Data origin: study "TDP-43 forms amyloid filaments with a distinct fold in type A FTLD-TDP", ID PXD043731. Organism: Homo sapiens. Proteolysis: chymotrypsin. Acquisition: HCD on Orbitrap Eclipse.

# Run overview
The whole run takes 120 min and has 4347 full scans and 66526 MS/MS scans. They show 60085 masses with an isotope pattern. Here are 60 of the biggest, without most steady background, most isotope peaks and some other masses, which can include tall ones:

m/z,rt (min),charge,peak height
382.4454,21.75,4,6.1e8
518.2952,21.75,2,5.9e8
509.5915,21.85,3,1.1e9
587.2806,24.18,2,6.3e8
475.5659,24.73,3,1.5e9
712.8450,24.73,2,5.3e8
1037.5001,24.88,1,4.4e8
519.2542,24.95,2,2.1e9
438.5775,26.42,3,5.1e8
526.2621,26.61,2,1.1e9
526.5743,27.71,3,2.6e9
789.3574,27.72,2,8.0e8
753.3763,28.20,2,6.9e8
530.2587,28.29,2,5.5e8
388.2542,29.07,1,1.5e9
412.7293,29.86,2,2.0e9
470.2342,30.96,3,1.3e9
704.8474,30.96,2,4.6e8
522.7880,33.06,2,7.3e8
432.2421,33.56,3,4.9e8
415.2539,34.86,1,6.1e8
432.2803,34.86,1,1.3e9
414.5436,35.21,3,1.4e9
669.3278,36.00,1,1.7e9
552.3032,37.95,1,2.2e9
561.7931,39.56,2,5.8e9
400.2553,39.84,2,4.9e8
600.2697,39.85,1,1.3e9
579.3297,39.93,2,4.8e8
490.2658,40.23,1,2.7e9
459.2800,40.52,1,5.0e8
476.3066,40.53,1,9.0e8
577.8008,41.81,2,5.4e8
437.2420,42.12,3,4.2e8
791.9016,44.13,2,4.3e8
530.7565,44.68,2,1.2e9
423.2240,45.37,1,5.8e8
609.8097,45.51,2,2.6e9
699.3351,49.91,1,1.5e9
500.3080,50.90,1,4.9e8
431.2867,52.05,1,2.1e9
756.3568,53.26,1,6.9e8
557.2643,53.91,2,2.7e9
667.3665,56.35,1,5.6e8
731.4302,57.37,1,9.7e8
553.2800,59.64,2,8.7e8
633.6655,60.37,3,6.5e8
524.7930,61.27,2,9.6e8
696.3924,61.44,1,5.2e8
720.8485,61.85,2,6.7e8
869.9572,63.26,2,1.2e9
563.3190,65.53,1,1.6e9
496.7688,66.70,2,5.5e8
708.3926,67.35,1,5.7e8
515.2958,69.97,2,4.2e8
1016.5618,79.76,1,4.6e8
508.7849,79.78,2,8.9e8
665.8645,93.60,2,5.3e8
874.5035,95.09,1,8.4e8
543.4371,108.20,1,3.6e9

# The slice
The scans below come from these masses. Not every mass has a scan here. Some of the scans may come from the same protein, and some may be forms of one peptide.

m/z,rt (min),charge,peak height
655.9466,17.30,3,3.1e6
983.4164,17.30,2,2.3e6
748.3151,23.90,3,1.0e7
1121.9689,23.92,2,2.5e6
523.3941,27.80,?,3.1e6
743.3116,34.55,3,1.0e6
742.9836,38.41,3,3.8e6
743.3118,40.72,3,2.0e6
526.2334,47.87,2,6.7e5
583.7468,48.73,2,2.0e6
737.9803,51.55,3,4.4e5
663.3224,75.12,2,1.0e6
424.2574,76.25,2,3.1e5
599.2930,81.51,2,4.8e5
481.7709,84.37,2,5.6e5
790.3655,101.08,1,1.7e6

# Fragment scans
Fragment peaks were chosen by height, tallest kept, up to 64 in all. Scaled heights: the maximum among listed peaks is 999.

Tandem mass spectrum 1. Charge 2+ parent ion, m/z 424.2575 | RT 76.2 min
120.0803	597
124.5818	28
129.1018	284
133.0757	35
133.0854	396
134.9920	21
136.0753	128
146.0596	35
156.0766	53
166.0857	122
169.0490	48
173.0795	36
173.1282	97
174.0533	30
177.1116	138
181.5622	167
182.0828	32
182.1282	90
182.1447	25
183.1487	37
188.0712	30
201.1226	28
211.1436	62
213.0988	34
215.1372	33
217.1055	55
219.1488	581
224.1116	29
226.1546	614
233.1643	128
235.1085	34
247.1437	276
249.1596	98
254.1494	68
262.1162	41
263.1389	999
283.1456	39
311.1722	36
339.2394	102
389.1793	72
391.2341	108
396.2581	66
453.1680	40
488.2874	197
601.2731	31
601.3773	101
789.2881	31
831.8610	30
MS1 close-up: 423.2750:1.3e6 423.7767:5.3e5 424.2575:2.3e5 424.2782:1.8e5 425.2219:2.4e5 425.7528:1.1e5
Annotation:
166.09,y1 +F
263.14,y2 +P
391.23,y3 +K
488.29,y4 +P
601.38,y5 +I
247.14,b2 +VF
219.15,a2
183.15,internal IP-CO
211.14,internal IP
226.15,internal PK
339.24,internal IPK
120.08,imm F
Best hit: VFIPKPF
Confidence in the match: 99%

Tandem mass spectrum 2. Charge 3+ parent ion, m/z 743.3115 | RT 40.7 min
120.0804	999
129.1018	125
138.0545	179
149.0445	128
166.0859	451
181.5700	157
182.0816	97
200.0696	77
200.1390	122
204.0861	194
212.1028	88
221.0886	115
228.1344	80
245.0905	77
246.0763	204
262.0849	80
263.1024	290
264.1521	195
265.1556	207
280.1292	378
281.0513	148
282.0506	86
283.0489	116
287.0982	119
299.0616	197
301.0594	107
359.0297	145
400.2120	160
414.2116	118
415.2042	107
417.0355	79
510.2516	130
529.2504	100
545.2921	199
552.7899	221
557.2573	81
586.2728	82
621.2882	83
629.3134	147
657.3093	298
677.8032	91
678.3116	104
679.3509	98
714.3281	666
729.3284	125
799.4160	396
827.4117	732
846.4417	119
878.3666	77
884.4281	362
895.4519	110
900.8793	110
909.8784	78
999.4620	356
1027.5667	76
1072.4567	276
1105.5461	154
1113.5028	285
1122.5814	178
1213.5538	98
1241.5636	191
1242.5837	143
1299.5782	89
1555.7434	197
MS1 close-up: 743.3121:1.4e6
Annotation:
166.09,y1 +F
280.13,y2 +N
415.20,b4
529.25,b6 +GG
586.27,b7 +G
657.31,b8 +A
714.33,b9 +G
827.41,b10 +L
414.21,b10²⁺
884.43,b11 +G
999.46,b12 +N[Deamidated]
1113.50,b13 +N
557.26,b13²⁺
1241.56,b14 +Q
621.29,b14²⁺
263.10,y2-NH3
900.88,b21-NH3²⁺
629.31,a8
799.42,a10
228.13,internal GLG
262.08,internal NM[Oxidation]
287.10,internal GN[Deamidated]N
120.08,imm F
Best hit: GNSRGGGAGLGN[Deamidated]NQGSNM[Oxidation]GGGMNF
Confidence in the match: 70%
Alternatives: GNSRGGGAGLGN[Deamidated]NQGSNMGGGM[Oxidation]NF, probability 25%
The doubt is over which residue is modified.

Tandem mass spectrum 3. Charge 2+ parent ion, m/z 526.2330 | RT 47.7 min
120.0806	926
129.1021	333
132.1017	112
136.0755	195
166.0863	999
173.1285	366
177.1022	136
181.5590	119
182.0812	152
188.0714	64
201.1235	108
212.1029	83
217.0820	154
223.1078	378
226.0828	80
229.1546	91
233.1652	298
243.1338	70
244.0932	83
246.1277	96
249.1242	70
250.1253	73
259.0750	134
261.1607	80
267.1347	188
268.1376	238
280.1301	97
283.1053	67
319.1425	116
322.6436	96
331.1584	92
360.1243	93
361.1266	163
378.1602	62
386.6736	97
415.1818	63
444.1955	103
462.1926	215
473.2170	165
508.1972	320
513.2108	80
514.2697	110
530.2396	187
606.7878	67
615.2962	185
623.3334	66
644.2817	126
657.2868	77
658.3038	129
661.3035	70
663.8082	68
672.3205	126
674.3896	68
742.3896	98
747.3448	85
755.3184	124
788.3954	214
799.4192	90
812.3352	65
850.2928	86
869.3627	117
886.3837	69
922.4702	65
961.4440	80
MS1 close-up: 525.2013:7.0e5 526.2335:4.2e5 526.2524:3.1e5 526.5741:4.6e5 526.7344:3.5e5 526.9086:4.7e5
Annotation:
166.09,y1 +F
223.11,y2 +G
280.13,y3 +G
212.10,b2 +NP
473.22,b5 +GGF
530.24,b6 +G
644.28,b7 +N
886.38,b10 +QGG
513.21,b6-NH3
755.32,b8-NH3
812.34,b9-NH3
869.36,b10-NH3
319.14,internal FGN
120.08,imm F
Best hit: NPGGFGNQGGF
Confidence in the match: 99%

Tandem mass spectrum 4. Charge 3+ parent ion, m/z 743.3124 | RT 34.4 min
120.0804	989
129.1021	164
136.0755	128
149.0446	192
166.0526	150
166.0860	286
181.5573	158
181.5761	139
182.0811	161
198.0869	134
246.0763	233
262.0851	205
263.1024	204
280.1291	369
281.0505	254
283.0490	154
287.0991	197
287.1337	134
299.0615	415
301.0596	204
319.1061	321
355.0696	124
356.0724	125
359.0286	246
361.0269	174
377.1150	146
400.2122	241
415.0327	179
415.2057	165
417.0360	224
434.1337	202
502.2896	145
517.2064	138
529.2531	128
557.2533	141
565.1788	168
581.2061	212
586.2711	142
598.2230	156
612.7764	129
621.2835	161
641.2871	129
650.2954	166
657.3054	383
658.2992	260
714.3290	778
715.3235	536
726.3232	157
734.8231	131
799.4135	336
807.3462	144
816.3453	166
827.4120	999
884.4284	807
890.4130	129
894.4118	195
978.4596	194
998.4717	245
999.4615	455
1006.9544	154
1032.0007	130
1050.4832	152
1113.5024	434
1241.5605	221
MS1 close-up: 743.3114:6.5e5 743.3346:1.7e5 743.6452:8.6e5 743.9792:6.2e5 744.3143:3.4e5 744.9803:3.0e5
Annotation:
166.09,y1 +F
280.13,y2 +N
598.22,y6
415.21,b4
529.25,b6 +GG
586.27,b7 +G
657.31,b8 +A
714.33,b9 +G
827.41,b10 +L
884.43,b11 +G
999.46,b12 +N[Deamidated]
1113.50,b13 +N
557.25,b13²⁺
1241.56,b14 +Q
621.28,b14²⁺
263.10,y2-NH3
581.21,y6-NH3
612.78,b14-NH3²⁺
641.29,b15-NH3²⁺
807.35,b18-NH3²⁺
799.41,a10
262.09,internal M[Oxidation]N
287.10,internal GN[Deamidated]N
319.11,internal GM[Oxidation]N
120.08,imm F
Best hit: GNSRGGGAGLGN[Deamidated]NQGSNMGGGM[Oxidation]NF
Confidence in the match: 50%
Alternatives: GNSRGGGAGLGN[Deamidated]NQGSNM[Oxidation]GGGMNF, probability 25%; GNSRGGGAGLGNN[Deamidated]QGSNMGGGM[Oxidation]NF, probability 20%
The doubt is over which residue is modified.

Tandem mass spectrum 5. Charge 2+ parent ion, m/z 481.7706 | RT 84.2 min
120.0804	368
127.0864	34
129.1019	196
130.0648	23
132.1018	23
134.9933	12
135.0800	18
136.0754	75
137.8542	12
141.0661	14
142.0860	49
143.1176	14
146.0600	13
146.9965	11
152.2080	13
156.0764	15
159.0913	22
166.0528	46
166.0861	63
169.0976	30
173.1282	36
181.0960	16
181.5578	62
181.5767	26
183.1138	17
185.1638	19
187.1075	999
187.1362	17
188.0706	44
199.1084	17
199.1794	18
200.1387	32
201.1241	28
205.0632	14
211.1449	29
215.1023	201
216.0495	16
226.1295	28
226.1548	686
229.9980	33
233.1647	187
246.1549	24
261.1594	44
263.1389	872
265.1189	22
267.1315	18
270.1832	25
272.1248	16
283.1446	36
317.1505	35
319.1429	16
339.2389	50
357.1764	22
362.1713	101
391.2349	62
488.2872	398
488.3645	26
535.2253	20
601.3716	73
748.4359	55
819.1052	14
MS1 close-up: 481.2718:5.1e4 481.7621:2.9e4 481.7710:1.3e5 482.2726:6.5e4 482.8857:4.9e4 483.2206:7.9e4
Relative to scan 1, this peptide measures about 115.03 Da heavier. The peaks in common include scan 1's y1, y2, y3, y4 and y5. Shifted by that mass: that scan's b2 to 362.17 (b3 here).
Annotation:
166.09,y1 +F
263.14,y2 +P
391.23,y3 +K
488.29,y4 +P
601.37,y5 +I
748.44,y6 +F
215.10,b2 +DV
362.17,b3 +F
187.11,a2
211.14,internal IP
226.15,internal PK
233.16,internal FI-CO
261.16,internal FI
339.24,internal IPK
120.08,imm F
Best hit: DVFIPKPF
Confidence in the match: 99%

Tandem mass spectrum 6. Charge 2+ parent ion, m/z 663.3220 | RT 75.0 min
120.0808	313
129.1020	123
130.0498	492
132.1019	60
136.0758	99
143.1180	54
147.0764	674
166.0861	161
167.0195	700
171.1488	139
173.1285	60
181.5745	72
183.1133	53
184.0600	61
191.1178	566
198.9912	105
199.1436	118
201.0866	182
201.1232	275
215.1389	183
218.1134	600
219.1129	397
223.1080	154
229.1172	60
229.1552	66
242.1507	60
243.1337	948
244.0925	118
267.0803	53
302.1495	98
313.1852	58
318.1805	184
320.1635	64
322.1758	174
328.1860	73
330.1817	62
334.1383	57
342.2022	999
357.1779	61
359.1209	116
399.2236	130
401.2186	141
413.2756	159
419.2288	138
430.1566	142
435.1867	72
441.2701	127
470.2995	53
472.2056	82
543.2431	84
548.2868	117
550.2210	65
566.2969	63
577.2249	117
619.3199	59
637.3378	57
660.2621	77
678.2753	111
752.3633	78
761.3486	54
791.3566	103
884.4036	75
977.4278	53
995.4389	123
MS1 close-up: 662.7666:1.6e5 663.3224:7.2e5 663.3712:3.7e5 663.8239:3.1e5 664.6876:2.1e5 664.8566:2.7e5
Annotation:
147.08,y1 +Q
218.11,y2 +A
219.11,b2 +AF
318.18,b3 +V
419.23,b4 +T
566.30,b5 +F
637.34,b6 +A
752.36,b7 +D
995.44,b9 +DQ
130.05,y1-NH3
201.09,y2-NH3
313.19,y3-H2O
401.22,b4-H2O
548.29,b5-H2O
619.32,b6-H2O
977.43,b9-H2O
191.12,a2
334.14,internal FAD
357.18,internal DQI
359.12,internal DDQ
430.16,internal ADDQ
435.19,internal TFAD
472.21,internal DDQI
120.08,imm F
Best hit: AFVTFADDQIAQ
Confidence in the match: 99%

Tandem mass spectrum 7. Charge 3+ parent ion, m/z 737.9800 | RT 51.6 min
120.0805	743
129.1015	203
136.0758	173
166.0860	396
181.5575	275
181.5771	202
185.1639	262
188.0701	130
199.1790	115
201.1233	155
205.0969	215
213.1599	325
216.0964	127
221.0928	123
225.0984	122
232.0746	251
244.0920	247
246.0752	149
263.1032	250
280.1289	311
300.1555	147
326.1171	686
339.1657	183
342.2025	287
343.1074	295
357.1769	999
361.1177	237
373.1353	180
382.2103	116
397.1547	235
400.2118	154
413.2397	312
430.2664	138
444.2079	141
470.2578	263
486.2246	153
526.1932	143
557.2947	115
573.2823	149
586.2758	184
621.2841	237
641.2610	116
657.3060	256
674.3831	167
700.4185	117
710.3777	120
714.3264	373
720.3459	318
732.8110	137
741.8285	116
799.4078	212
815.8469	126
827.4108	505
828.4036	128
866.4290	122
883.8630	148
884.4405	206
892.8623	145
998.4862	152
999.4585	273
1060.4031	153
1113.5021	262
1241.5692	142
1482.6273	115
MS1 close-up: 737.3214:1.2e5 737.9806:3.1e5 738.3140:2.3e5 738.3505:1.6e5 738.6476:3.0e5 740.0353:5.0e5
Annotation:
166.09,y1 +F
280.13,y2 +N
657.31,b8
714.33,b9 +G
827.41,b10 +L
884.44,b11 +G
999.46,b12 +N[Deamidated]
1113.50,b13 +N
1241.57,b14 +Q
621.28,b14²⁺
815.85,b18²⁺
263.10,y2-NH3
866.43,b11-H2O
1482.63,b17-NH3
120.08,imm F
Best hit: GNSRGGGAGLGN[Deamidated]NQGSNMGGGMNF
Confidence in the match: 70%
Alternatives: GNSRGGGAGLGNN[Deamidated]QGSNMGGGMNF, probability 15%
The doubt is over which residue is modified.

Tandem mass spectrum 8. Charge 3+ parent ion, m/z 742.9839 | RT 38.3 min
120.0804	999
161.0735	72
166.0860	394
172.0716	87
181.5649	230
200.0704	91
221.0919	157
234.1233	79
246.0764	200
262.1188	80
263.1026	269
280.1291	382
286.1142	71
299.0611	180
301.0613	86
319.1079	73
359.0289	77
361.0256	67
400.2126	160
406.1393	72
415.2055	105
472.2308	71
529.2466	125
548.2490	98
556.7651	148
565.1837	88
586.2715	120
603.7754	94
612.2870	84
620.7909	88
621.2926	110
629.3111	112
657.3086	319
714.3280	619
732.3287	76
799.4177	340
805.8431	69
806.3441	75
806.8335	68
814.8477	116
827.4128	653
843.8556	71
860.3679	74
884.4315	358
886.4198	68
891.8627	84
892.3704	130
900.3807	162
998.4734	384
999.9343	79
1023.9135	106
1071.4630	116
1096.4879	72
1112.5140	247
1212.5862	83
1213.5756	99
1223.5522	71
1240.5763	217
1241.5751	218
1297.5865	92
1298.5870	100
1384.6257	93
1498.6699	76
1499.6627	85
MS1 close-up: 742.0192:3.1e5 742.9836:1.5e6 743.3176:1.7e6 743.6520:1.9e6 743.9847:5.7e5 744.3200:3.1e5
Annotation:
166.09,y1 +F
280.13,y2 +N
172.07,b2 +GN
415.21,b4 +SR
472.23,b5 +G
529.25,b6 +G
586.27,b7 +G
657.31,b8 +A
714.33,b9 +G
827.41,b10 +L
884.43,b11 +G
998.47,b12 +N
1112.51,b13 +N
556.77,b13²⁺
1240.58,b14 +Q
620.79,b14²⁺
1297.59,b15 +G
1384.63,b16 +S
1498.67,b17 +N
262.12,y2-H2O
263.10,y2-NH3
548.25,b13-NH3²⁺
1223.55,b14-NH3
814.85,b18-NH3²⁺
900.38,b21-NH3²⁺
629.31,a8
799.42,a10
1212.59,a14
286.11,internal GNN
319.11,internal NM[Oxidation]G
406.14,internal GSNM[Oxidation]
120.08,imm F
621.29,b14²⁺ iso1
1241.58,b14 iso1
1298.59,b15 iso1
1499.66,b17 iso1
Best hit: GNSRGGGAGLGNNQGSNM[Oxidation]GGGMNF
Confidence in the match: 75%
Alternatives: GNSRGGGAGLGNNQGSNMGGGM[Oxidation]NF, probability 25%
The doubt is over which residue is modified.

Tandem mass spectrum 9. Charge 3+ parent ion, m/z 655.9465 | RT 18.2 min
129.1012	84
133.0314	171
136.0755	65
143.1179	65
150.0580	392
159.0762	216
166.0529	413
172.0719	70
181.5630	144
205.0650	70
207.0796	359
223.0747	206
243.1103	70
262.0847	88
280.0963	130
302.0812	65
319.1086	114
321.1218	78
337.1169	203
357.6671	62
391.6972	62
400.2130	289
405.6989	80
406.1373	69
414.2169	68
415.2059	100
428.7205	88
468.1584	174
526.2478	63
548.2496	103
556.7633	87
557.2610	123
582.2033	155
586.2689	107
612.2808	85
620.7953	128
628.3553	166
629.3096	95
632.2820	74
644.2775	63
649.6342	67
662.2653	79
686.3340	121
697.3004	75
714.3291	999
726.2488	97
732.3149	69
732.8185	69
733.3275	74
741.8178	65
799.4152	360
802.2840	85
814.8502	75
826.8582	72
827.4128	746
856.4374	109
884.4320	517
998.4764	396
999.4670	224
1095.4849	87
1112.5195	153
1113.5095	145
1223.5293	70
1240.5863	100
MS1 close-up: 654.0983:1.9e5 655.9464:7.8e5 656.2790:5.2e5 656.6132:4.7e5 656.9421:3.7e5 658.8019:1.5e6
Annotation:
166.05,y1 +M[Oxidation]
223.07,y2 +G
280.10,y3 +G
337.12,y4 +G
468.16,y5 +M
582.20,y6 +N
726.25,y8 +GS
172.07,b2 +GN
415.21,b4 +SR
586.27,b7 +GGG
714.33,b9 +AG
357.67,b9²⁺
827.41,b10 +L
884.43,b11 +G
998.48,b12 +N
1112.52,b13 +N
556.76,b13²⁺
1240.59,b14 +Q
620.80,b14²⁺
159.08,y2-CH4SO
205.07,y2-H2O
262.08,y3-H2O
319.11,y4-H2O
697.30,b9-NH3
405.70,b10-NH3²⁺
1095.48,b13-NH3
548.25,b13-NH3²⁺
612.28,b14-NH3²⁺
686.33,a9
799.42,a10
856.44,a11
243.11,internal NQ
Best hit: GNSRGGGAGLGNNQGSNMGGGM[Oxidation]
Confidence in the match: 99%

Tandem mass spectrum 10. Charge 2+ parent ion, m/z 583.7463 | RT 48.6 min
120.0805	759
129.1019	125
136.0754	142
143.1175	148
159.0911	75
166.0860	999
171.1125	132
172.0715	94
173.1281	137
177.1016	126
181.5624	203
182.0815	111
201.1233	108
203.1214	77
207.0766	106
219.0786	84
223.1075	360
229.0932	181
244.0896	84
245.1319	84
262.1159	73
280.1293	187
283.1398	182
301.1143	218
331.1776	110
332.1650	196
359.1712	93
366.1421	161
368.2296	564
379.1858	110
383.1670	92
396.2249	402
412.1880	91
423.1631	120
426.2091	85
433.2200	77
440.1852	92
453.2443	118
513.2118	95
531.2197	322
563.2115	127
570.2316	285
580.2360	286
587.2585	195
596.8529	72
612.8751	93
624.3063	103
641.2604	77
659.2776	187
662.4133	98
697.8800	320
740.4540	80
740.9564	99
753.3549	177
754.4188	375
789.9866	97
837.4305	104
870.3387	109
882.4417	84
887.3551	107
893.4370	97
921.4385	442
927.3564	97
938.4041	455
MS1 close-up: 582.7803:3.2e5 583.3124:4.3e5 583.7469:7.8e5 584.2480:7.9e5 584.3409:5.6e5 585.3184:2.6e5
Compared with scan 3, the neutral mass is about 115.03 Da heavier. Shared peaks include scan 3's y1, y2 and y3.
Annotation:
166.09,y1 +F
223.11,y2 +G
280.13,y3 +G
580.24,y6 +GNQ[Deamidated]
938.40,y10
229.09,b3 +GGN
383.17,b5 +PG
440.19,b6 +G
587.26,b7 +F
563.21,y6-NH3
366.14,b5-NH3
423.16,b6-NH3
570.23,b7-NH3
870.34,b10-NH3
927.36,b11-NH3
301.11,internal GNQ[Deamidated]
359.17,internal PGGF
120.08,imm F
Best hit: GGNPGGFGNQ[Deamidated]GGF
Confidence in the match: 55%
Alternatives: GGNPGGFGN[Deamidated]QGGF, probability 35%
The doubt is over which residue is modified.

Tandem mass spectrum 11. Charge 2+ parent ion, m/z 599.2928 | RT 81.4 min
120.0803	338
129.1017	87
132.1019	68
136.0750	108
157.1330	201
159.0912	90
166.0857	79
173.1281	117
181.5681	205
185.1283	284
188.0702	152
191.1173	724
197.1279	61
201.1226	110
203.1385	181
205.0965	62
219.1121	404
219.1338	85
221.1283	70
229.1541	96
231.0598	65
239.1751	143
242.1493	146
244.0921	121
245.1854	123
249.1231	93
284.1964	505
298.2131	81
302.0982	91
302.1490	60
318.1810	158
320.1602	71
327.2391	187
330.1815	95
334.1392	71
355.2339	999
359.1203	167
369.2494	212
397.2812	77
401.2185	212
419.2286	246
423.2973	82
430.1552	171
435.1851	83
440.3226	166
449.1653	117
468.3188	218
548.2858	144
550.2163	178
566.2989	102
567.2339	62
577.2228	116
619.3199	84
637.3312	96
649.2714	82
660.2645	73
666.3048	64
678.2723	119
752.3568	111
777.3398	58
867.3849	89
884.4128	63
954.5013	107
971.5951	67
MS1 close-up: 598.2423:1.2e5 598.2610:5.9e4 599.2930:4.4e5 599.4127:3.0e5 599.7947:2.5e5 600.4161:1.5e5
Against scan 6, the neutral mass is about 128.06 Da lighter. The peaks in common include scan 6's b2, b3, b4, b5, b6 and b7. Moved by the same mass: scan 6's b9 to 867.38 (b8 here).
Annotation:
203.14,y2 +IA
219.11,b2 +AF
318.18,b3 +V
419.23,b4 +T
566.30,b5 +F
637.33,b6 +A
752.36,b7 +D
867.38,b8 +D
185.13,y2-H2O
401.22,b4-H2O
548.29,b5-H2O
619.32,b6-H2O
191.12,a2
302.10,internal ADD
302.15,internal TFA-H2O
320.16,internal TFA
334.14,internal FAD
359.12,internal DDQ
430.16,internal ADDQ
435.19,internal TFAD
449.17,internal FADD
120.08,imm F
Best hit: AFVTFADDQIA
Confidence in the match: 99%

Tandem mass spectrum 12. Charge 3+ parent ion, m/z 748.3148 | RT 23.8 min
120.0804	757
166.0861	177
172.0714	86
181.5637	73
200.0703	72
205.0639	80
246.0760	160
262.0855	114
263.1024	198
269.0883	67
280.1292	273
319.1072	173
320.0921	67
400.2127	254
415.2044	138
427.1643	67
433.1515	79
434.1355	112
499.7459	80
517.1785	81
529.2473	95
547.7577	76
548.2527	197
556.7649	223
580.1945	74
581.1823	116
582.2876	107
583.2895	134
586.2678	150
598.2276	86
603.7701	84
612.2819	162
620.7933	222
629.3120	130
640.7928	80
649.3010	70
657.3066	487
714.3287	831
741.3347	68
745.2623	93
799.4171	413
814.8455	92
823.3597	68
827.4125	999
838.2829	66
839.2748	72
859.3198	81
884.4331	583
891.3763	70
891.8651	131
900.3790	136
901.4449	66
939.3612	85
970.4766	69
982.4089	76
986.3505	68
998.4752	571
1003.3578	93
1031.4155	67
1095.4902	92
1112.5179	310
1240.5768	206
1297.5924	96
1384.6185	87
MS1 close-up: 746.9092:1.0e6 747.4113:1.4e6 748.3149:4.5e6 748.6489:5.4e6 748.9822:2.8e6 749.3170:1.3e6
Relative to scan 9, this peptide measures about 277.10 Da heavier. Recurring here: that scan's b9, b10, b11, b12, b13, b13²⁺, b14 and b14²⁺. Shifted by that mass: that scan's y5 to 745.26 (y7 here), y8 to 1003.36 (y10 here).
Annotation:
166.09,y1 +F
280.13,y2 +N
427.16,y3 +M[Oxidation]
598.23,y6 +GGG
745.26,y7 +M[Oxidation]
1003.36,y10 +GSN
172.07,b2 +GN
415.20,b4 +SR
529.25,b6 +GG
586.27,b7 +G
657.31,b8 +A
714.33,b9 +G
827.41,b10 +L
884.43,b11 +G
998.48,b12 +N
499.75,b12²⁺
1112.52,b13 +N
556.76,b13²⁺
1240.58,b14 +Q
620.79,b14²⁺
1297.59,b15 +G
649.30,b15²⁺
1384.62,b16 +S
823.36,b18²⁺ +NM[Oxidation]
982.41,b22²⁺
263.10,y2-NH3
939.36,y10-CH4SO
1095.49,b13-NH3
547.76,b13-H2O²⁺
548.25,b13-NH3²⁺
612.28,b14-NH3²⁺
640.79,b15-NH3²⁺
741.33,b17-NH3²⁺
814.85,b18-NH3²⁺
900.38,b21-NH3²⁺
629.31,a8
799.42,a10
970.48,a12
205.06,internal M[Oxidation]G
262.09,internal NM[Oxidation]
319.11,internal NM[Oxidation]G
120.08,imm F
Best hit: GNSRGGGAGLGNNQGSNM[Oxidation]GGGM[Oxidation]NF
Confidence in the match: 99%

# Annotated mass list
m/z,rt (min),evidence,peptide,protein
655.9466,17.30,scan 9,GNSRGGGAGLGNNQGSNMGGGM[Oxidation],TARDBP
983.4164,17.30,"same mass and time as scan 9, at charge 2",GNSRGGGAGLGNNQGSNMGGGM[Oxidation],TARDBP
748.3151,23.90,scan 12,GNSRGGGAGLGNNQGSNM[Oxidation]GGGM[Oxidation]NF,TARDBP
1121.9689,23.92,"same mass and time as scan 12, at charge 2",GNSRGGGAGLGNNQGSNM[Oxidation]GGGM[Oxidation]NF,TARDBP
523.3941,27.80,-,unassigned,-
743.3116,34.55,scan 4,GNSRGGGAGLGN[Deamidated]NQGSNMGGGM[Oxidation]NF (site uncertain),TARDBP
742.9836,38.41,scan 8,GNSRGGGAGLGNNQGSNM[Oxidation]GGGMNF (site uncertain),TARDBP
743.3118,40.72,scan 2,GNSRGGGAGLGN[Deamidated]NQGSNM[Oxidation]GGGMNF (site uncertain),TARDBP
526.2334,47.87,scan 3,NPGGFGNQGGF,TARDBP
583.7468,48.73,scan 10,GGNPGGFGNQ[Deamidated]GGF (site uncertain),TARDBP
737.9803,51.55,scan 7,GNSRGGGAGLGN[Deamidated]NQGSNMGGGMNF (site uncertain),TARDBP
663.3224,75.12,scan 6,AFVTFADDQIAQ,TARDBP
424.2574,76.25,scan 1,VFIPKPF,TARDBP
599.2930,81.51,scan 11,AFVTFADDQIA,TARDBP
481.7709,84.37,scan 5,DVFIPKPF,TARDBP
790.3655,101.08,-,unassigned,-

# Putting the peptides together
- Scans 1, 2, 3, 4, 5, 6, 7, 8, 9, 10, 11 and 12: 8 peptides of TAR DNA-binding protein 43 (TARDBP, Q13148). These scans cover residues 219-226, 230-241 and 277-313 of its 414 residues.